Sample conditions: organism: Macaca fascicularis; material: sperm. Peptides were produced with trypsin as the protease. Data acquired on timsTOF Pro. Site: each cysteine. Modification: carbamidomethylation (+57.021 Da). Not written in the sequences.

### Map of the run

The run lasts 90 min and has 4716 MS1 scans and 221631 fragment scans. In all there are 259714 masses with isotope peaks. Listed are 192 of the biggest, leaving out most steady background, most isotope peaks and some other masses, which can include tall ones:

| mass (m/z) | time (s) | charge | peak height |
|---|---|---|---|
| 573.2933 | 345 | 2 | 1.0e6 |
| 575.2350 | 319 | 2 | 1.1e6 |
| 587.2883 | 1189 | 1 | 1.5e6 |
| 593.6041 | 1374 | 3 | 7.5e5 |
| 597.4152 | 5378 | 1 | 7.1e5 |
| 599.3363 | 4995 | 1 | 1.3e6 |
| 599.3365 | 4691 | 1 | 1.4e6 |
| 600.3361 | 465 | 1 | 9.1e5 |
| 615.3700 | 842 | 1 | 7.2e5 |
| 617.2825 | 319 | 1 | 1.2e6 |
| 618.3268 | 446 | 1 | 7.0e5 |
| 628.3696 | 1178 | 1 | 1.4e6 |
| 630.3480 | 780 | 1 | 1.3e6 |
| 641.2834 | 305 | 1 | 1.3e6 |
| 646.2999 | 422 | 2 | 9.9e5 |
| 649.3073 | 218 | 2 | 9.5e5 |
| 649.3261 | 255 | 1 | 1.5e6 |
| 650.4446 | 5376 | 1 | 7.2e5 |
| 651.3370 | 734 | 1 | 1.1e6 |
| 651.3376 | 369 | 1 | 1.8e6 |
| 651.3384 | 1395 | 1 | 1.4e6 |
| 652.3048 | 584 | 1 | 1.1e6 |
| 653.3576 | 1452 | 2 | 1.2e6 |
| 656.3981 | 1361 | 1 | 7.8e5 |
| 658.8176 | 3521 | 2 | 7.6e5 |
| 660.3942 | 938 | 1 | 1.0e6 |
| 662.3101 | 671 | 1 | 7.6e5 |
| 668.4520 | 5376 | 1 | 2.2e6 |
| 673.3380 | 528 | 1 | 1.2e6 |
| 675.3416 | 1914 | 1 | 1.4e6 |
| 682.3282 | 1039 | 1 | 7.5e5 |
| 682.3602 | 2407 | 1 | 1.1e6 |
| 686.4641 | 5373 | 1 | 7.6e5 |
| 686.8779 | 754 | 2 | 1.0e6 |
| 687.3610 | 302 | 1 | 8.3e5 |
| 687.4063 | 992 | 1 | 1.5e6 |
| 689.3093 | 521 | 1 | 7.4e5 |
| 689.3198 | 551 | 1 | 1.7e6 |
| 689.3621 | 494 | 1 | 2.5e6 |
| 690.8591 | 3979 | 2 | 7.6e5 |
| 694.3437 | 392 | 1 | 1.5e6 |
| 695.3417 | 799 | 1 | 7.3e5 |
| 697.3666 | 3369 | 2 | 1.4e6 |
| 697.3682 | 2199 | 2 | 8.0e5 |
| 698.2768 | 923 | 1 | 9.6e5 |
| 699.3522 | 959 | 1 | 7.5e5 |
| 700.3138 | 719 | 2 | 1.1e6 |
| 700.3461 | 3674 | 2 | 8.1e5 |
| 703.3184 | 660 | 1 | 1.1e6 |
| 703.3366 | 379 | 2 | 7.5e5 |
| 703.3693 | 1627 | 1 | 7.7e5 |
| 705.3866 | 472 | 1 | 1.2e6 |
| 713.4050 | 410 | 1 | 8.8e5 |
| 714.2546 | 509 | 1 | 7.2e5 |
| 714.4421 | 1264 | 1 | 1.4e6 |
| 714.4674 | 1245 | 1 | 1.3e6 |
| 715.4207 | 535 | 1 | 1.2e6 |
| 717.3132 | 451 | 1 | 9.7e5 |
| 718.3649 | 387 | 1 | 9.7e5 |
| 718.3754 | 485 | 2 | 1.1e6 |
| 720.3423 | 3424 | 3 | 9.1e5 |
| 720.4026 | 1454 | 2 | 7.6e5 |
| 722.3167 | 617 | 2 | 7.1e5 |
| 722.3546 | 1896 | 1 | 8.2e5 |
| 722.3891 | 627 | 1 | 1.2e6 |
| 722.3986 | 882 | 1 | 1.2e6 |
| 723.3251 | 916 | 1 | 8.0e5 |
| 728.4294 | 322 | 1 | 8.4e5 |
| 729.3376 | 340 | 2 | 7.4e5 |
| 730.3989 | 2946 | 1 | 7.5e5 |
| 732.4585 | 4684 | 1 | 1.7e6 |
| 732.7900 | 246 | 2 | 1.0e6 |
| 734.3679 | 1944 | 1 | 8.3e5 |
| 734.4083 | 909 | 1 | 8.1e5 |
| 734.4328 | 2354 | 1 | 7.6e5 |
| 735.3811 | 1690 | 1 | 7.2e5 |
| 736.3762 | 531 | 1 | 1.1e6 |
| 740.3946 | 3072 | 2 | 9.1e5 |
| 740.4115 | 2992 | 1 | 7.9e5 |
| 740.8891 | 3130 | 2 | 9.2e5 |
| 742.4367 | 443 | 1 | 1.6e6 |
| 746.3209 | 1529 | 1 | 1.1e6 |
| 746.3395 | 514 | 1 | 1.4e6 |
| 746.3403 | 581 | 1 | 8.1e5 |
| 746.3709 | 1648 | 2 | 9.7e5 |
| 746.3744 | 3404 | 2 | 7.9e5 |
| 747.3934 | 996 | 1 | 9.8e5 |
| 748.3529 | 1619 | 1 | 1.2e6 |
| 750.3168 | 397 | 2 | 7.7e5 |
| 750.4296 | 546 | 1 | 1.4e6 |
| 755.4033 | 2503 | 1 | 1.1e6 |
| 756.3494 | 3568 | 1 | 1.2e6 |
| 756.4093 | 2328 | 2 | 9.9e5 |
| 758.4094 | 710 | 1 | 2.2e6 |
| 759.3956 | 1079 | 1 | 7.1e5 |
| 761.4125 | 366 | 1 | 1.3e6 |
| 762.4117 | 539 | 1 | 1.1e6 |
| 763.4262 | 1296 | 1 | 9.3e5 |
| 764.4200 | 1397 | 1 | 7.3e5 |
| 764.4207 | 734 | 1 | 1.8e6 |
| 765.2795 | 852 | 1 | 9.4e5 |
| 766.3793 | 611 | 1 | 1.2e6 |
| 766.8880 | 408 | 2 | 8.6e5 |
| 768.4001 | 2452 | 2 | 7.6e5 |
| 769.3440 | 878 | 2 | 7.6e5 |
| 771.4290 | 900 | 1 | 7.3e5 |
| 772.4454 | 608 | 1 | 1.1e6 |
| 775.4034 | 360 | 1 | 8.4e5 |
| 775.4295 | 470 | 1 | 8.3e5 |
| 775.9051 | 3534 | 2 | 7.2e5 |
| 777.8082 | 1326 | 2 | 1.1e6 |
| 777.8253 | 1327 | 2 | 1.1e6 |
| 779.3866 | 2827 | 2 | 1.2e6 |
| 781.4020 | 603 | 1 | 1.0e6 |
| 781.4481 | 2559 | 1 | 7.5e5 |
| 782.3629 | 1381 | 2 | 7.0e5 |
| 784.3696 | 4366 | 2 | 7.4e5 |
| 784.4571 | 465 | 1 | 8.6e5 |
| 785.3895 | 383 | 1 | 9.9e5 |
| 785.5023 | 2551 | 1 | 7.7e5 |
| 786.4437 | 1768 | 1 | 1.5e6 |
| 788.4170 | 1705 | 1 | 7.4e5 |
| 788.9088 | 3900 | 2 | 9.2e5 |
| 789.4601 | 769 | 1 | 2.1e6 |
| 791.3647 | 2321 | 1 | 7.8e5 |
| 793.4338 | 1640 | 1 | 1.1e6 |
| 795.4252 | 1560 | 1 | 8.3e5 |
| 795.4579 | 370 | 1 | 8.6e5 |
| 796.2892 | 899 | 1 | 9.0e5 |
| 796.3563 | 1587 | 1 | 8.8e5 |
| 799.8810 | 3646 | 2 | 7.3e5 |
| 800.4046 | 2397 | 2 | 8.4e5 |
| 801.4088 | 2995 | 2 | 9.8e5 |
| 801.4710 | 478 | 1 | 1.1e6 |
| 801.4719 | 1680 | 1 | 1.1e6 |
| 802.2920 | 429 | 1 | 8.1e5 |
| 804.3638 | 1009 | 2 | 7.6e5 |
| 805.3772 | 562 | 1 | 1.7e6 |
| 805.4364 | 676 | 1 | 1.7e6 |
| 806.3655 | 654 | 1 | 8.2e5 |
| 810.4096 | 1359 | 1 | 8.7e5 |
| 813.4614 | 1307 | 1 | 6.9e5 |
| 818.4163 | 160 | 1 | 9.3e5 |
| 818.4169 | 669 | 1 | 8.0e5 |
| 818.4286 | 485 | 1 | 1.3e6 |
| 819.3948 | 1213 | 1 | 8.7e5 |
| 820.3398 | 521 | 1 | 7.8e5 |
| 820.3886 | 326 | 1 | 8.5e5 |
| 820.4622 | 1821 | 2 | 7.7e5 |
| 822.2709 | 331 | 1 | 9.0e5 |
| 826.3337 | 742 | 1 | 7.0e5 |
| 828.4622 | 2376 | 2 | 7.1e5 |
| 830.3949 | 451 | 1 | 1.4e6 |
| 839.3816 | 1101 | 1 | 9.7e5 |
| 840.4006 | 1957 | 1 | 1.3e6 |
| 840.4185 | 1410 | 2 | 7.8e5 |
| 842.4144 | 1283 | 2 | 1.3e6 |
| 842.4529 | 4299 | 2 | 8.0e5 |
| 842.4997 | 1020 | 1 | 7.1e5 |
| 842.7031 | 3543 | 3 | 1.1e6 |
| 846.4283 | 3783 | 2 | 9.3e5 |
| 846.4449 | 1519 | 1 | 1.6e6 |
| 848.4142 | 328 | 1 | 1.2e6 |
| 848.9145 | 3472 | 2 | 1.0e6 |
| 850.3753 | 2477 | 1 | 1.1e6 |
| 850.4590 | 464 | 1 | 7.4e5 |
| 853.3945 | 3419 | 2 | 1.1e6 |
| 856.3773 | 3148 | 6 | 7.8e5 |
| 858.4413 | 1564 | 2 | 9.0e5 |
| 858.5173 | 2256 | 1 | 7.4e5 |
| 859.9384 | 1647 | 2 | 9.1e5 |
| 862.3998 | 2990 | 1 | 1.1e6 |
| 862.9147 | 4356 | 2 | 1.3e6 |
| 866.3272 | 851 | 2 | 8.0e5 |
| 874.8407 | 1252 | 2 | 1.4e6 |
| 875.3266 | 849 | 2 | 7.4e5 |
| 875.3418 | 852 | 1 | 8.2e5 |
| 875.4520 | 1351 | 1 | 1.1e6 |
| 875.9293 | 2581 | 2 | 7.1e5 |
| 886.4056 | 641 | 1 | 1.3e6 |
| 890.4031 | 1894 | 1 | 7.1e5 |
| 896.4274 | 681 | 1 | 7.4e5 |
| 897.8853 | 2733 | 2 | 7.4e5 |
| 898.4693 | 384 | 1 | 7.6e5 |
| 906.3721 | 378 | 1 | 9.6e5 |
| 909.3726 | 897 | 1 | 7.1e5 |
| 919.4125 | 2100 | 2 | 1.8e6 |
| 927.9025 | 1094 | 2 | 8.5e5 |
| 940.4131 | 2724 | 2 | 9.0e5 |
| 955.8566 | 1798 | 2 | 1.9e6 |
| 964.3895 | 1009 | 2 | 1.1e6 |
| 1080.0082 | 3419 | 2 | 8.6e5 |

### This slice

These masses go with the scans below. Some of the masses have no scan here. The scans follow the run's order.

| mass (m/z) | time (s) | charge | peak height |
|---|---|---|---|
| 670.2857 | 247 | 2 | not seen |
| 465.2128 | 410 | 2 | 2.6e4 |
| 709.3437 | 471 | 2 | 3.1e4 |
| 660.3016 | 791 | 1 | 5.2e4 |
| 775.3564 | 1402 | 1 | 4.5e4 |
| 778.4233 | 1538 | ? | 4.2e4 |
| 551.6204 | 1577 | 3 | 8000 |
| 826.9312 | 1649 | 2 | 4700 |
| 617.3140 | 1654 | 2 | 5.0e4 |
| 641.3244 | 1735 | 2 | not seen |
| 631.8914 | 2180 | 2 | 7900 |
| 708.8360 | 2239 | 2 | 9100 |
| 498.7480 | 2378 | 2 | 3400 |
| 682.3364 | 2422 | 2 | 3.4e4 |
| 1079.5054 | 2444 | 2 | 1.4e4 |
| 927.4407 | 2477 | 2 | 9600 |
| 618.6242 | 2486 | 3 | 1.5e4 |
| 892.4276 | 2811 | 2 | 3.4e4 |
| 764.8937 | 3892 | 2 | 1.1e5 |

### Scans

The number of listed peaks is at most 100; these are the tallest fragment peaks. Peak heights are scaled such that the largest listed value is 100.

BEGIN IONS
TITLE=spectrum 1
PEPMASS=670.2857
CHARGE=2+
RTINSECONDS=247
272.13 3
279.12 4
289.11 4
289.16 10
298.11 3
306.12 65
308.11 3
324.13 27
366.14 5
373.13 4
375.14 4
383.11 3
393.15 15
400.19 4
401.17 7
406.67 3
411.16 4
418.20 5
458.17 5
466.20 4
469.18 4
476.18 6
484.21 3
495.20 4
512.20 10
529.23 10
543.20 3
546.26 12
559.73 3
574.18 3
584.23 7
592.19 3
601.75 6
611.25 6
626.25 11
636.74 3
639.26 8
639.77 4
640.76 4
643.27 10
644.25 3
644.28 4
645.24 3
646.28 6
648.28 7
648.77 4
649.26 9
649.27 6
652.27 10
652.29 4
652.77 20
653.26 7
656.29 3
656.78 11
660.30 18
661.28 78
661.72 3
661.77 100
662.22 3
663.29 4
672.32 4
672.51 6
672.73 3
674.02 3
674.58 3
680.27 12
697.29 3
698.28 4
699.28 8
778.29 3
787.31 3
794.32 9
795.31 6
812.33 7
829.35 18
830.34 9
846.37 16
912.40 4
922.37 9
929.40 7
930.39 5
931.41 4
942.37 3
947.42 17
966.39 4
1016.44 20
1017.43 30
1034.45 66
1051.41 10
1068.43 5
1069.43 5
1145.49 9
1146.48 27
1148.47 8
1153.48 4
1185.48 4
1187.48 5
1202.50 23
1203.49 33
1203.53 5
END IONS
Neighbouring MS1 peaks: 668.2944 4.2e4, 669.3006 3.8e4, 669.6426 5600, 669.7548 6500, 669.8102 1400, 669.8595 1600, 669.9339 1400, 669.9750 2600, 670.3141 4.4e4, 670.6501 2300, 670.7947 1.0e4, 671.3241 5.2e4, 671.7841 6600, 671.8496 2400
Matches:
1) HGES[Dehydrated]TWNQENR - 60%
2) HGEST[Dehydrated]WNQENR - 15%
3) HGE[Dehydrated]STWNQENR - 15%
Peak labels for the first candidate: y(2)-NH3 (272.13), y(2) (289.16), b(3)-H2O (306.12), b(3) (324.13), b(4)-H2O (375.14), b(4) (393.15), y(3)-H2O (400.19), y(3)-NH3 (401.17), y(3) (418.20), b(5)-H2O (476.18), y(4)-NH3 (529.23), y(4) (546.26), y(10)++ (601.75), y(5)-NH3 (643.27), a(6) (652.27), y(5) (660.30), parent-H2O++ (661.28), parent-NH3++ (661.77), b(6) (680.27), b(7) (794.32), y(6)-NH3 (829.35), y(6) (846.37), b(8) (922.37), y(7)-H2O (929.40), y(7)-NH3 (930.39), y(7) (947.42), y(8) (1016.44), b(9) (1051.41), y(9) (1145.49), y(10)-NH3 (1185.48), y(10) (1202.50)

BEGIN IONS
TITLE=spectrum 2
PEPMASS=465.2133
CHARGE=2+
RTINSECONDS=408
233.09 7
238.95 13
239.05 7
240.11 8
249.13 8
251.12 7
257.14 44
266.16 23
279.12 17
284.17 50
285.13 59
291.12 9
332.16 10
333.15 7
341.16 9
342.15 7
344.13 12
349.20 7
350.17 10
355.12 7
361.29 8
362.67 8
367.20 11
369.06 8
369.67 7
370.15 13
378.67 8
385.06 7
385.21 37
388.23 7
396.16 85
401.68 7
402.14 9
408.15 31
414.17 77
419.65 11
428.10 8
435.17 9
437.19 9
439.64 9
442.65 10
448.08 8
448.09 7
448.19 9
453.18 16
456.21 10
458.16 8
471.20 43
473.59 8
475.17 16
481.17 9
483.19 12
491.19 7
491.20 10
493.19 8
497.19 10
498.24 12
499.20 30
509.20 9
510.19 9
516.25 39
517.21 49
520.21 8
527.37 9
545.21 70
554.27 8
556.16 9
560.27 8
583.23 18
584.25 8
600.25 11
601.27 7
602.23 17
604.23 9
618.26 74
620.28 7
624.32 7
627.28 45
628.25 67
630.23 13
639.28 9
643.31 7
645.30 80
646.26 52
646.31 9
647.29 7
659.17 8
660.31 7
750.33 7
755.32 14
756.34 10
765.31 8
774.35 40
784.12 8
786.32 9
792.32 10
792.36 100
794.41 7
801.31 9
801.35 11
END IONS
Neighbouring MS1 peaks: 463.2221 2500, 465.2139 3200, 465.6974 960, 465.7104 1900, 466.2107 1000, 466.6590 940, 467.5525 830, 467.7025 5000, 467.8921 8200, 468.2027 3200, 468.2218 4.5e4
Matches:
1) HFEMTHK - 98%
Peak labels: a(2) (257.14), y(2)-H2O (266.16), y(2) (284.17), b(2) (285.13), y(3)-H2O (367.20), int MTH (370.15), y(3) (385.21), b(3)-H2O (396.16), int FEM (408.15), b(3) (414.17), parent-H2O++ (456.21), y(4)-H2O (498.24), int FEMT (509.20), y(4) (516.25), a(4) (517.21), b(4) (545.21), a(5) (618.26), y(5)-H2O (627.28), b(5)-H2O (628.25), y(5) (645.30), b(5) (646.26), b(6)-H2O (765.31), y(6)-H2O (774.35), y(6) (792.36)

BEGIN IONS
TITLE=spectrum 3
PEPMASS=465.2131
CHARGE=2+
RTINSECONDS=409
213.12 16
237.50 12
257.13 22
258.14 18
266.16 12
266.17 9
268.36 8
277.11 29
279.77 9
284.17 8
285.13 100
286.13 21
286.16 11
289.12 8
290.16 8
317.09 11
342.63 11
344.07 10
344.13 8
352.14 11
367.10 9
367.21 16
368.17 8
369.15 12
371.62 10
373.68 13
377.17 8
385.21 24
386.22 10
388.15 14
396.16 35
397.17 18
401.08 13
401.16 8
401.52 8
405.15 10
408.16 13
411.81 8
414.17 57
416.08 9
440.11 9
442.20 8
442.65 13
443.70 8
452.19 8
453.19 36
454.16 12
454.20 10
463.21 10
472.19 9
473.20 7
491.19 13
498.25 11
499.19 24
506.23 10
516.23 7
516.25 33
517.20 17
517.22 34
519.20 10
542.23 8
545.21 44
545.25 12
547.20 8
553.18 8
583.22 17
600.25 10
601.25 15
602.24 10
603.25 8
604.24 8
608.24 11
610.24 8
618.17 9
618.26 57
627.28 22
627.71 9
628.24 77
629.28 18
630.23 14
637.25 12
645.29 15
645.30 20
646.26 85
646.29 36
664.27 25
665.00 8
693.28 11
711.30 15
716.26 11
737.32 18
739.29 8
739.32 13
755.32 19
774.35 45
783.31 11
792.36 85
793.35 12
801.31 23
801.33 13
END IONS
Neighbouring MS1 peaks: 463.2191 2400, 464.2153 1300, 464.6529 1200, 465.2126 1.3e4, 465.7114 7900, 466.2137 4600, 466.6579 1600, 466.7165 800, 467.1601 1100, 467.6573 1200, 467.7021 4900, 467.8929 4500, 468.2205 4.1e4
The same precursor as scan 2 and at about the same time. Recurring here: scan 2's b(3), b(4), b(5), y(2), y(3), y(4), y(5) and y(6).
Matches:
1) HFEMTHK - 95%
Peak labels: a(2) (257.13), y(2)-H2O (266.16), y(2) (284.17), b(2) (285.13), y(3)-H2O (367.21), y(3) (385.21), b(3)-H2O (396.16), b(3) (414.17), y(4)-H2O (498.25), int EMTH (499.19), y(4) (516.25), a(4) (517.22), b(4) (545.21), a(5) (618.26), y(5)-H2O (627.28), b(5)-H2O (628.24), y(5) (645.30), b(5) (646.26), a(6) (755.32), y(6)-H2O (774.35), b(6) (783.31), y(6) (792.36)

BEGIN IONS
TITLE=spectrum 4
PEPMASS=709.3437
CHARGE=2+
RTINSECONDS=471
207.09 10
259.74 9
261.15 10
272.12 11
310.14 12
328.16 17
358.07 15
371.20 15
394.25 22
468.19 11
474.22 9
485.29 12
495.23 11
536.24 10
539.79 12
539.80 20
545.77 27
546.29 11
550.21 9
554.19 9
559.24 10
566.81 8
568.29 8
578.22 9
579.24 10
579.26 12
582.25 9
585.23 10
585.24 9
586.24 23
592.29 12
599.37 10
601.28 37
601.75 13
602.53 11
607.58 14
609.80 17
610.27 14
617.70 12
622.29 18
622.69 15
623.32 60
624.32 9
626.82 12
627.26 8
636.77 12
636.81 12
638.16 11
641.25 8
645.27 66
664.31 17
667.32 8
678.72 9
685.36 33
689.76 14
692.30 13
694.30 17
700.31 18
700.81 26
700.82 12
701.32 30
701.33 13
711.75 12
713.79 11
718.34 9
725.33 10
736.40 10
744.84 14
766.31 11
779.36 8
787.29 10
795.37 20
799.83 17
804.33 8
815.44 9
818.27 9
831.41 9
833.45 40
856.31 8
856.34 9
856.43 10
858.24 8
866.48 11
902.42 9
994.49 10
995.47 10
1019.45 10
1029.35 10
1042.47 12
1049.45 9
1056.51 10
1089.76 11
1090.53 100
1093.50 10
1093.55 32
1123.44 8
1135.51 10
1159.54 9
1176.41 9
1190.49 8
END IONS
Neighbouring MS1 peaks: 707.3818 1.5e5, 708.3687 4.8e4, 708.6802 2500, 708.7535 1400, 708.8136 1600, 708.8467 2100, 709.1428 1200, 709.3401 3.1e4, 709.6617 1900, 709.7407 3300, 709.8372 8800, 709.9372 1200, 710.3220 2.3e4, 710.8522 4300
Matches:
1) AGAQPCPLPQHNK - 99%
Peak labels: y(2) (261.15), b(4)-H2O (310.14), b(4) (328.16), y(9)++ (545.77), b(11)++ (579.26), b(6) (585.24), y(10)-NH3++ (601.28), y(10)++ (609.80), y(5) (623.32), y(11)-NH3++ (636.81), parent-NH3++ (700.82), parent-NH3++ M+1 (701.33), y(6) (736.40), b(8) (795.37), y(7) (833.45), y(9) (1090.53)

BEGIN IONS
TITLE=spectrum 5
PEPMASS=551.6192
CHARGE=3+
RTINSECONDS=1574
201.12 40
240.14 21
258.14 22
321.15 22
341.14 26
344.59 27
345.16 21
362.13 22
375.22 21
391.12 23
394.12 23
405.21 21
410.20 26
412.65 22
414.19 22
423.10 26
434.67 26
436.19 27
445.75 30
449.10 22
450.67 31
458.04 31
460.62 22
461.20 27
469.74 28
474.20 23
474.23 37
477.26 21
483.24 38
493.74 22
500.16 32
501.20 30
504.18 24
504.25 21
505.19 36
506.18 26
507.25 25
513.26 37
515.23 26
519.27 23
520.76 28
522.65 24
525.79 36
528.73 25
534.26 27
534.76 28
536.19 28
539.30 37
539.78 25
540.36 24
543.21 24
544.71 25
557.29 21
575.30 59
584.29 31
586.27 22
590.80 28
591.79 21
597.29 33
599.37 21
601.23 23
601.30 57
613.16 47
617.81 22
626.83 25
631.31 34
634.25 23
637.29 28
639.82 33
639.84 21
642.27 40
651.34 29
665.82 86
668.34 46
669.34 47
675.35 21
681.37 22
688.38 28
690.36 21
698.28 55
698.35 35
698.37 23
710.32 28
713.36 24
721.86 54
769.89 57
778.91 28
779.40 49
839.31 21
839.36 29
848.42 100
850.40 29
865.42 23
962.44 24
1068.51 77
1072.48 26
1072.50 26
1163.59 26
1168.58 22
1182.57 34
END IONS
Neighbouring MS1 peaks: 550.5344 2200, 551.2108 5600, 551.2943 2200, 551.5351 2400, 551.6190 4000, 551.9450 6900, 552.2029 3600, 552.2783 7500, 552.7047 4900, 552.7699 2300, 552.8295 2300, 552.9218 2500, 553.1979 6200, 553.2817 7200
Matches:
1) PLLEKSHCIAEVEK - 80%
Peak labels: y(2)-H2O (258.14), y(3) (375.22), b(8)-H2O++ (474.23), b(8)++ (483.24), y(4) (504.25), y(13)+++ (519.27), b(9)++ (539.78), y(5)-H2O (557.29), y(5) (575.30), y(10)-H2O++ (591.79), b(11)-NH3++ (631.31), b(11)++ (639.82), y(6) (688.38), y(12)-NH3++ (713.36), y(12)++ (721.86), y(13)-NH3++ (769.89), y(7) (848.42), y(9) (1072.50), y(10)-H2O (1182.57)

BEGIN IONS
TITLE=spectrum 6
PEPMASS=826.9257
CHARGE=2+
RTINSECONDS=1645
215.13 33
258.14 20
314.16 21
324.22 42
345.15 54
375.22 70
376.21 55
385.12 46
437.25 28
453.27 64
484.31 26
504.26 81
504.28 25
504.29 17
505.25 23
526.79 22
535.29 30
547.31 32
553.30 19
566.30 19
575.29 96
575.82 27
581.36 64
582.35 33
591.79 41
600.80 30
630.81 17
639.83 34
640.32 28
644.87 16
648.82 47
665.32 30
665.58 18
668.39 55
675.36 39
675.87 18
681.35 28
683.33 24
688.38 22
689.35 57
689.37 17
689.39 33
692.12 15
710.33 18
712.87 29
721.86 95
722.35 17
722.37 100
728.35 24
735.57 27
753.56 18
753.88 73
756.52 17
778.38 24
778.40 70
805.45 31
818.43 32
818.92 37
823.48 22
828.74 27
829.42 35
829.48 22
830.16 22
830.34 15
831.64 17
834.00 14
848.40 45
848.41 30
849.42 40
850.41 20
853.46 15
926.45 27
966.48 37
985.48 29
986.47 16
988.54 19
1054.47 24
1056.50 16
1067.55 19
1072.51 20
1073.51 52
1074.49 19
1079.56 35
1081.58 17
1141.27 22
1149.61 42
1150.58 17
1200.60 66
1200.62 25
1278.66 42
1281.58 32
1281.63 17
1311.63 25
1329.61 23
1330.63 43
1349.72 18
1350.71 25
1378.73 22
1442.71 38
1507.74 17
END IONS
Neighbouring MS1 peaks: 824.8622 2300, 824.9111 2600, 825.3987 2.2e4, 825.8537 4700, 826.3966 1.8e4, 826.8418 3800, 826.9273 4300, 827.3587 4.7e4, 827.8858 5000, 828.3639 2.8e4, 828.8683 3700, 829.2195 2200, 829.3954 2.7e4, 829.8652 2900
Matches:
1) PLLEKSHCIAEVEK - 99%
Peak labels: y(2)-H2O (258.14), b(3) (324.22), int CIA (345.15), y(3) (375.22), int SHC (385.12), b(4) (453.27), int LLEK (484.31), y(4) (504.26), b(10)-H2O++ (566.30), y(5) (575.29), b(5) (581.36), y(10)-H2O++ (591.79), y(10)++ (600.80), b(11)-H2O++ (630.81), b(11)++ (639.83), y(11)++ (665.32), b(6) (668.39), y(6) (688.38), b(12)++ (689.37), y(12)-H2O++ (712.87), y(12)++ (721.86), y(12)++ M+1 (722.37), b(13)++ (753.88), y(13)++ (778.40), b(7) (805.45), parent-NH3++ (818.43), parent-NH3++ M+1 (818.92), y(7) (848.41), y(8) (985.48), y(9) (1072.51), b(10) (1149.61), y(10) (1200.60), b(11) (1278.66), y(11)-H2O (1311.63), y(12) (1442.71)

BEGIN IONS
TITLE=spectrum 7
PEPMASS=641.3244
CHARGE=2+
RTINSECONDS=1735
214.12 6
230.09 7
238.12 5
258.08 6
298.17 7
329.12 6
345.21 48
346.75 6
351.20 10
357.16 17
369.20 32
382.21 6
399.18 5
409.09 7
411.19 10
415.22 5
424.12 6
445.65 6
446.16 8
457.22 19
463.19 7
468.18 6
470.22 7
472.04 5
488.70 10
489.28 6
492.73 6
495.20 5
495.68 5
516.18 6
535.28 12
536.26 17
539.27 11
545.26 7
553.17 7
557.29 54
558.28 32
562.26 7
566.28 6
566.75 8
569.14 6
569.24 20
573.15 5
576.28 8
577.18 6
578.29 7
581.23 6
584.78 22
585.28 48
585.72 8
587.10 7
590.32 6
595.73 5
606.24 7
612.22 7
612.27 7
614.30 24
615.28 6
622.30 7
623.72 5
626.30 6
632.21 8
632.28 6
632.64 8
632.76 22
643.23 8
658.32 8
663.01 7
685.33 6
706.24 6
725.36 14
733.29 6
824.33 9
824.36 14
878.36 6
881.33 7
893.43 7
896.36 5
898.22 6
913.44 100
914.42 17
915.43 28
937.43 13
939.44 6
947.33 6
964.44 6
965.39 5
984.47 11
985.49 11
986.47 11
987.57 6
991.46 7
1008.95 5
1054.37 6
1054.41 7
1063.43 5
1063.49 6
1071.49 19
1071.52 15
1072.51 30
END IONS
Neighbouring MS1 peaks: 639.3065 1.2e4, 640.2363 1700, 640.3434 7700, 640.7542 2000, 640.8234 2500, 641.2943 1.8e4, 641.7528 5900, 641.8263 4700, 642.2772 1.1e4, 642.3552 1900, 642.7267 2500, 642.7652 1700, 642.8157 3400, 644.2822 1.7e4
Matches:
1) LPSAPCVPDPTK - 99%
Peak labels: b(3) (298.17), y(3) (345.21), b(4)-H2O (351.20), b(4) (369.20), y(8)++ (457.22), y(9)++ (492.73), y(10)++ (536.26), y(5)-H2O (539.27), y(5) (557.29), int PCVPD (569.24), y(11)-NH3++ (576.28), y(11)++ (584.78), int PSAPCV (612.27), b(6) (626.30), b(7) (725.36), y(8) (913.44), b(9) (937.43), y(9) (984.47), y(10) (1071.52)

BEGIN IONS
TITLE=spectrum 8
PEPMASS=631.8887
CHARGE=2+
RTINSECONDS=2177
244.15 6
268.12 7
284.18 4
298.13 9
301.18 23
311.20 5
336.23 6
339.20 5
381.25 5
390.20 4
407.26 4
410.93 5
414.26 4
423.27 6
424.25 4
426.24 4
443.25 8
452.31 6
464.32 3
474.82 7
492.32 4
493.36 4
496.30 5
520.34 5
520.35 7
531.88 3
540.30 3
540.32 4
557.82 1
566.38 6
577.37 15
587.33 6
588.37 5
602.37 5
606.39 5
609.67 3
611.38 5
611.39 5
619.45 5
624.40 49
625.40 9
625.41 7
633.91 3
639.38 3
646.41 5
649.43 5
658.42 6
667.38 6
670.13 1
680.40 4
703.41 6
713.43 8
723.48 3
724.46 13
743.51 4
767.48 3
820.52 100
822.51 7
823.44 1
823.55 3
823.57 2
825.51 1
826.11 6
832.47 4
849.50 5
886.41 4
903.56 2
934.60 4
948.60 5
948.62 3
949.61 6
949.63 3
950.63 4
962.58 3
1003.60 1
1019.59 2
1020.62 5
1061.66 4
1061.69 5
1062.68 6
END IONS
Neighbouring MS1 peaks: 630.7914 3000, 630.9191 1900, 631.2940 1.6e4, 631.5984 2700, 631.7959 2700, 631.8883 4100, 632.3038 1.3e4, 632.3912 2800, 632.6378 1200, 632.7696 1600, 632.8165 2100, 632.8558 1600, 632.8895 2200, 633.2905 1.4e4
Matches:
1) SNLKPVPLIGPK - 99%
Peak labels: b(3)-NH3 (298.13), y(3) (301.18), y(4) (414.26), b(4)-NH3 (426.24), b(4) (443.25), y(9)++ (474.82), b(5) (540.32), y(11)++ (588.37), y(6) (624.40), b(6) (639.38), y(7) (723.48), y(8) (820.52), b(8)-NH3 (832.47), b(8) (849.50), a(9) (934.60), y(9) (948.62), y(9) M+1 (949.63), b(9) (962.58), y(10) (1061.69), y(10) M+1 (1062.68)

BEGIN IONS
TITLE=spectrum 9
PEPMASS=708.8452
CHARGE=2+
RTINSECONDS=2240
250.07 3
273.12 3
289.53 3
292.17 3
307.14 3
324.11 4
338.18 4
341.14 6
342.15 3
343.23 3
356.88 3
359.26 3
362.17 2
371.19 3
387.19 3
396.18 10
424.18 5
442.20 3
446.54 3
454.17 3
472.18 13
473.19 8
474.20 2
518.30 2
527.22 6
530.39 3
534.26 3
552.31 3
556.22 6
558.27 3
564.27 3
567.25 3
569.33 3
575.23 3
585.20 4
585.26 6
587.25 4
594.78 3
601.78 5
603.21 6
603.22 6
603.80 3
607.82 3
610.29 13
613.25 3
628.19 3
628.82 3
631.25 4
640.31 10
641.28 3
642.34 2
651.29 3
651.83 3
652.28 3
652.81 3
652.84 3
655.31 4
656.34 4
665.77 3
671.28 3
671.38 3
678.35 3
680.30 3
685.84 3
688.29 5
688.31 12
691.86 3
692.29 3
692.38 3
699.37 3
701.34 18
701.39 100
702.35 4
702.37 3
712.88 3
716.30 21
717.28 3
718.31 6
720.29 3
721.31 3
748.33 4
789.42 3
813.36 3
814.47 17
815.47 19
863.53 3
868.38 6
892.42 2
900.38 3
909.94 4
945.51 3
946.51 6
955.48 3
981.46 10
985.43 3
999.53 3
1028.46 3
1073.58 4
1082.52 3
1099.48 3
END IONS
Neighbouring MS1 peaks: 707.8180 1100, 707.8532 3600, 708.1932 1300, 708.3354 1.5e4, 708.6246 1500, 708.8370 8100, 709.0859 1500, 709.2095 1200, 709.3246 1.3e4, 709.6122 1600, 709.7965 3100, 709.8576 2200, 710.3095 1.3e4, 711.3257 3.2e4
Matches:
1) KN[Ammonia-loss]DMMLPSGALTR - 50%
Peak labels: b(3)-NH3 (324.11), b(3) (341.14), b(4)-H2O (454.17), b(4) (472.18), a(5) (575.23), b(5)-H2O (585.20), b(5) (603.22), a(6) (688.31), y(7) (701.39), b(6) (716.30), b(7) (813.36), y(8) (814.47), b(8) (900.38), y(9) (945.51), b(10) (1028.46)

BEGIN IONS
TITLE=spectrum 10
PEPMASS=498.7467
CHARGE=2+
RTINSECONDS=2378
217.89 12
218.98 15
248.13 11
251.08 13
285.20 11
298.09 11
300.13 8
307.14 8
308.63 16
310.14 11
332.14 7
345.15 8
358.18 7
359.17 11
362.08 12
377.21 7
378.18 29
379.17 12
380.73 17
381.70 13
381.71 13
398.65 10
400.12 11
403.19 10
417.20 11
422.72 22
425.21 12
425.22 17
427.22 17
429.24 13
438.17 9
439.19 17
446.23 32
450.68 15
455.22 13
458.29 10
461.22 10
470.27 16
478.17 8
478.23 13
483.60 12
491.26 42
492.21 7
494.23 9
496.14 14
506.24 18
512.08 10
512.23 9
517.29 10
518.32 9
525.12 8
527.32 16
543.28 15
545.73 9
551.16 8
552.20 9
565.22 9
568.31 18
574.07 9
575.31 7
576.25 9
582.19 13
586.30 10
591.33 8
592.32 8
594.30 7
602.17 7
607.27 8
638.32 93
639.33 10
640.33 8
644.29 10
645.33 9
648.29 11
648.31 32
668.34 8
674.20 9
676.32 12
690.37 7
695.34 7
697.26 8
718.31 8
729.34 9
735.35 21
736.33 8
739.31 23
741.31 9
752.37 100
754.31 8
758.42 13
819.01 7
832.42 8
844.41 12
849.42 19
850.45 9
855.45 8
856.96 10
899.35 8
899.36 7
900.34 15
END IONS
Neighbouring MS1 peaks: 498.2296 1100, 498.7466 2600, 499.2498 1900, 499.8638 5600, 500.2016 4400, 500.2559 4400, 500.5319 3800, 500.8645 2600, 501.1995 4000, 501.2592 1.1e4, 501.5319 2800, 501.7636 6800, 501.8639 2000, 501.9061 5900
Matches:
1) FPNFLACK - 99%
Peak labels: y(2) (307.14), b(3) (359.17), y(3) (378.18), y(7)++ (425.22), y(4) (491.26), b(4) (506.24), y(5) (638.32), b(6) (690.37), y(6)-NH3 (735.35), y(6) (752.37), y(7)-NH3 (832.42), y(7) (849.42)

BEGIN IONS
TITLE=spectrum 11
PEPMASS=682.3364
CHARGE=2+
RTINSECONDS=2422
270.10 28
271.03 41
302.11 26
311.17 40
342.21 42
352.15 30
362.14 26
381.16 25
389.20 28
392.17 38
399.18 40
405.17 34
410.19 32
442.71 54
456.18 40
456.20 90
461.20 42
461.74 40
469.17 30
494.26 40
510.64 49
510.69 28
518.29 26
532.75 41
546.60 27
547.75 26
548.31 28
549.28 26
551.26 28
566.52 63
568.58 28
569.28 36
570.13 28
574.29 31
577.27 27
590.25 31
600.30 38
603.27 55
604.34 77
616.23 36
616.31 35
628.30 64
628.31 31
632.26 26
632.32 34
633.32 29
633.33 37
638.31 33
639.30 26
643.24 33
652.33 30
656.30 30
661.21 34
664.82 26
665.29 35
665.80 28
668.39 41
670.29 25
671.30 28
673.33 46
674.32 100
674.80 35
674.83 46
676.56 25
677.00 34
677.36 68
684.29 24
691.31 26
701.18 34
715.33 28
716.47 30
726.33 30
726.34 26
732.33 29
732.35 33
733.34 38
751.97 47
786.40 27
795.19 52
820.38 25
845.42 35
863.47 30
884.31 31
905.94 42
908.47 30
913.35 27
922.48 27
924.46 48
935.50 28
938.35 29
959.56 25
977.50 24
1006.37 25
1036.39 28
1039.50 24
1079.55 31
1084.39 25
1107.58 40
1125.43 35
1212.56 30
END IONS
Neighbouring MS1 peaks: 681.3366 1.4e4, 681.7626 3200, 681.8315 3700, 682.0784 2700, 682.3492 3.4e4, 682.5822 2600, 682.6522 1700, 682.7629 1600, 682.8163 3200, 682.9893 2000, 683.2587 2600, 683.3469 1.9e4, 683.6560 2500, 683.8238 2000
Matches:
1) KFENIYIGWGH - 40%
Peak labels: y(3)-H2O (381.16), b(6)-H2O++ (389.20), y(3) (399.18), y(4) (456.20), y(5) (569.28), parent-H2O++ (673.33), y(6) (732.35), y(7) (845.42), b(7) (908.47)

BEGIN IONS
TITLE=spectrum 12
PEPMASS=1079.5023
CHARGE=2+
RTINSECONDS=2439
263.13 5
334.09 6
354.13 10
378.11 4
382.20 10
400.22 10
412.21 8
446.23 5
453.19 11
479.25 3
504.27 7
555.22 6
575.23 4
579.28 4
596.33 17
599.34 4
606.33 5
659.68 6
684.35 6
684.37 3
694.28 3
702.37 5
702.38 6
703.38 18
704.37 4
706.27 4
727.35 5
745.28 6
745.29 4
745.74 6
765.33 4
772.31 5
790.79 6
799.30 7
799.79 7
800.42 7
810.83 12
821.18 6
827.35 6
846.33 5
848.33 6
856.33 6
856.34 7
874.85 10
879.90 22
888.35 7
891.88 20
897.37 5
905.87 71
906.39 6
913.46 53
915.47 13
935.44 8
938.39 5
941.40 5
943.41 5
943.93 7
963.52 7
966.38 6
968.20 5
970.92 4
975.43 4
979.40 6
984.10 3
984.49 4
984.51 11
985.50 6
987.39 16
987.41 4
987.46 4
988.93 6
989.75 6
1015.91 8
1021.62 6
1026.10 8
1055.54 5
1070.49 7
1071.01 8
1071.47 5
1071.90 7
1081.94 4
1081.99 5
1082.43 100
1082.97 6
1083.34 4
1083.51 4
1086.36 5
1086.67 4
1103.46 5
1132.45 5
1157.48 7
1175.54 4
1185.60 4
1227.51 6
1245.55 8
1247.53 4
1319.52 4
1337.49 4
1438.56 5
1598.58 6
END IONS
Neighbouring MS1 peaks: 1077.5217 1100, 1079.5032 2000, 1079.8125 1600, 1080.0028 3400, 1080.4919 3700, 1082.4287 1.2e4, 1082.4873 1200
Matches:
1) ALSQPVSCMEAAPNPTESLR - 80%
Peak labels: b(4)-H2O (382.20), b(4) (400.22), y(4) (504.27), b(6) (596.33), y(6)-H2O (684.37), y(6) (702.38), y(16)++ (879.90), y(8) (913.46), y(17)-NH3++ (935.44), y(17)++ (943.93), y(9) (984.51), y(18)++ (987.46), y(10) (1055.54), parent-H2O++ (1070.49), parent-NH3++ (1071.01), b(10) (1103.46), b(11)-NH3 (1157.48), b(12) (1245.55)

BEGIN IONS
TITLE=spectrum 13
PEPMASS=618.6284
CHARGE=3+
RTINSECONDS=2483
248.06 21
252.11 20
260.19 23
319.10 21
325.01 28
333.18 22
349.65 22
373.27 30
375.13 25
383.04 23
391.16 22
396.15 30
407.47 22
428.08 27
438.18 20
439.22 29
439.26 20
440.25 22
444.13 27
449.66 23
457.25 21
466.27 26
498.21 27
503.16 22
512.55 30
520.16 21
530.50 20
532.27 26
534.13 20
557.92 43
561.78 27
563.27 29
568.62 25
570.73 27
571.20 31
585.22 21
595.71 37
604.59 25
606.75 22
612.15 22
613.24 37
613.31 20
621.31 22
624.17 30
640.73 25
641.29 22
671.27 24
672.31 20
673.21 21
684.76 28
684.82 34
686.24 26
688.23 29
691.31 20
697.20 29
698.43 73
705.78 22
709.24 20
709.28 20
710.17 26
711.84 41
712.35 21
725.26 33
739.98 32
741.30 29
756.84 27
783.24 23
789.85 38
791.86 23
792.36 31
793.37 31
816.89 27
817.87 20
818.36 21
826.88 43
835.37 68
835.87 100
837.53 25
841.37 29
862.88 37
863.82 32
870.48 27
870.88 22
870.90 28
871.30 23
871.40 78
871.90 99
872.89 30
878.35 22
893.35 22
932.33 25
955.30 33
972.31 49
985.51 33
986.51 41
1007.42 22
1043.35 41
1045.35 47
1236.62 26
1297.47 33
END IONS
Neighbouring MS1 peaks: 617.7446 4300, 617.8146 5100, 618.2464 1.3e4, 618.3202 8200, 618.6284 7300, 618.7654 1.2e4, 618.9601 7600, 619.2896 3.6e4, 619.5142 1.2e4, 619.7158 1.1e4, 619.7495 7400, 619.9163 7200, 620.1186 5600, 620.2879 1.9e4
Matches:
1) IASCWNHDGDPVELLK - 90%
Peak labels: y(2) (260.19), y(3) (373.27), y(10)++ (561.78), y(6) (698.43), y(12)++ (711.84), b(13)++ (741.30), y(13)++ (791.86), y(14)-NH3++ (826.88), y(14)++ (835.37), y(14)++ M+1 (835.87), y(8) (870.48), y(15)++ (870.90), y(9) (985.51), y(11) (1236.62)

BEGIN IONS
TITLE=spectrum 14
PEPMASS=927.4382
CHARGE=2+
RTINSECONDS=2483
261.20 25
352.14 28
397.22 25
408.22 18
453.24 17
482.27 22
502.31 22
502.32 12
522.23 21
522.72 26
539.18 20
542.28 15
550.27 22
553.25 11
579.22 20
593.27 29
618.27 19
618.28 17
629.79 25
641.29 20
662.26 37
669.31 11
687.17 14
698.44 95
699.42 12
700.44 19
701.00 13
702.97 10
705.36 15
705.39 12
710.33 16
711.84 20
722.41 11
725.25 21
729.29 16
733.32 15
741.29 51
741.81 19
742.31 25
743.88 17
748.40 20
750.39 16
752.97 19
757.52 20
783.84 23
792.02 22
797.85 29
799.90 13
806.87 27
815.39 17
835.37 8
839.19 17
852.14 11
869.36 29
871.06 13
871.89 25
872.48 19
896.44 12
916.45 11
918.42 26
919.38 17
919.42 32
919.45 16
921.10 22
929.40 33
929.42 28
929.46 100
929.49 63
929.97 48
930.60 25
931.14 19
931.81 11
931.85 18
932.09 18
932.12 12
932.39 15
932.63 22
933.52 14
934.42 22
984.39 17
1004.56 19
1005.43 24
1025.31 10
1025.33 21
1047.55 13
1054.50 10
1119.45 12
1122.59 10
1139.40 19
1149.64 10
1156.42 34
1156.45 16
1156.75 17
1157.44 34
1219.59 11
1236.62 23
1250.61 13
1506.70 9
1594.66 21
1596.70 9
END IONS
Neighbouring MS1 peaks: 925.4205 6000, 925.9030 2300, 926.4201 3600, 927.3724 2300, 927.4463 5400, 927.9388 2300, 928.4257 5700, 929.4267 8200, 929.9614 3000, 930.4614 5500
Same neutral mass as scan 13, in a different charge state and at about the same time. The peaks in common include scan 13's y(6), y(11) and y(14)++.
Matches:
1) IASCWNHDGDPVELLK - 85%
Peak labels: y(4) (502.32), b(5) (618.27), y(6) (698.44), b(14)++ (797.85), y(14)++ (835.37), b(7) (869.36), parent-H2O++ (918.42), b(8) (984.39), y(10) (1122.59), b(10) (1156.45), y(11)-NH3 (1219.59), y(11) (1236.62)

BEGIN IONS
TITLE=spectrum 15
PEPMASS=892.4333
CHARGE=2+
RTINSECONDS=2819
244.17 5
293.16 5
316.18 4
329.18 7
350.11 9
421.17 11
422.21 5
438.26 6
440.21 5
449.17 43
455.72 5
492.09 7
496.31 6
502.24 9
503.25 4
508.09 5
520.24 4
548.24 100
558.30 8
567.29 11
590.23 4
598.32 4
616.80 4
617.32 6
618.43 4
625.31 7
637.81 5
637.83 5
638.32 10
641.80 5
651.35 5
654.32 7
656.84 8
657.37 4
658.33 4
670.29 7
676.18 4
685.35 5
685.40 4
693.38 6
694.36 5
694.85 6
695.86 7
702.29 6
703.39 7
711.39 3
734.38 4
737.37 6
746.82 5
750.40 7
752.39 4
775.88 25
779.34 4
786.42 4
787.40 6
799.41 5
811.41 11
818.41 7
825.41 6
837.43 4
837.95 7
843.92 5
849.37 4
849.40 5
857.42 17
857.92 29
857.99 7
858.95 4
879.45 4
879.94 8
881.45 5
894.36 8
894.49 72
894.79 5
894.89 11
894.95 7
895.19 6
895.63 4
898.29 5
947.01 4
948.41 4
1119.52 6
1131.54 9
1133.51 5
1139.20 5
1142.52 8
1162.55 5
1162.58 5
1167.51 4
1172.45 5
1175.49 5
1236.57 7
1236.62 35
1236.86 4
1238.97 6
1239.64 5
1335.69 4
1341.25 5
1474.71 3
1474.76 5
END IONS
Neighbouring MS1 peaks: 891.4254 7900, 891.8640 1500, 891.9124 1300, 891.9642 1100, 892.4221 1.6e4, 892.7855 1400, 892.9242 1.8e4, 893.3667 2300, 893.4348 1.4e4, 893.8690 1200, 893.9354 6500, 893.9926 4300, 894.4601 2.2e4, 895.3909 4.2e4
Matches: unidentified

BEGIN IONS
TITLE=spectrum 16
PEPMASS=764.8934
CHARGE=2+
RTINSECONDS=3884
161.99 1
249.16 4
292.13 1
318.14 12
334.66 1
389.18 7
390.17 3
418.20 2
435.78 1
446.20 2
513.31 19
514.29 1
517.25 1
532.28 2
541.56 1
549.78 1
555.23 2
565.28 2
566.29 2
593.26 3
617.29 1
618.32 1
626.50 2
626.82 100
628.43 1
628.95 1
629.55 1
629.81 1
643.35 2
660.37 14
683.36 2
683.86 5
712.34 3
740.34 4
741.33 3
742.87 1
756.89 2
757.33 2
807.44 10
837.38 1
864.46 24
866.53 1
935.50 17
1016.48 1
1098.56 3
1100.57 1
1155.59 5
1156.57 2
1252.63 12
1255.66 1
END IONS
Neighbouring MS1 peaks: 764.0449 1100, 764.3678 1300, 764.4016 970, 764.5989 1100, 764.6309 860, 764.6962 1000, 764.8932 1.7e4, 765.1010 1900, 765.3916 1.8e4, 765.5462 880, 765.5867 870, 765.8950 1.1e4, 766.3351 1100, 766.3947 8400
Matches:
1) YIPGYAGFFPQLR - 99%
Peak labels: a(2) (249.16), int GYA (292.13), int PGY (318.14), int PGYA (389.18), int PGYAG (446.20), y(4) (513.31), y(9)++ (549.78), int PGYAGF (593.26), y(11)++ (626.82), y(5)-NH3 (643.35), y(5) (660.37), y(12)++ (683.36), y(6) (807.44), y(7) (864.46), y(8) (935.50), b(9) (1016.48), y(9) (1098.56), y(10) (1155.59), y(11) (1252.63)

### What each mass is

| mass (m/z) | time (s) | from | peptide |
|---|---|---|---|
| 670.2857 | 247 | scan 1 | HGES[Dehydrated]TWNQENR (site uncertain) |
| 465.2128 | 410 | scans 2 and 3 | HFEMTHK |
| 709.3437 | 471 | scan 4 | AGAQPCPLPQHNK |
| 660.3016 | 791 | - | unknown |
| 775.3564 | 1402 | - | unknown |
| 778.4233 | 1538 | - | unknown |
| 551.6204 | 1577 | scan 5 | PLLEKSHCIAEVEK (uncertain) |
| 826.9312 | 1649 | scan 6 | PLLEKSHCIAEVEK |
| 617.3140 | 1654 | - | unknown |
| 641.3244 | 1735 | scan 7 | LPSAPCVPDPTK |
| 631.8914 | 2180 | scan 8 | SNLKPVPLIGPK |
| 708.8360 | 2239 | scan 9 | KN[Ammonia-loss]DMMLPSGALTR (uncertain) |
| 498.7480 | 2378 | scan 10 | FPNFLACK |
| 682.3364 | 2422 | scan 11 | KFENIYIGWGH (only a guess) |
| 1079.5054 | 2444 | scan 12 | ALSQPVSCMEAAPNPTESLR (uncertain) |
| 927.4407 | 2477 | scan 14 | IASCWNHDGDPVELLK |
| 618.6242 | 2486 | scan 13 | IASCWNHDGDPVELLK |
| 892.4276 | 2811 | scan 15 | unknown |
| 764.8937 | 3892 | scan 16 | YIPGYAGFFPQLR |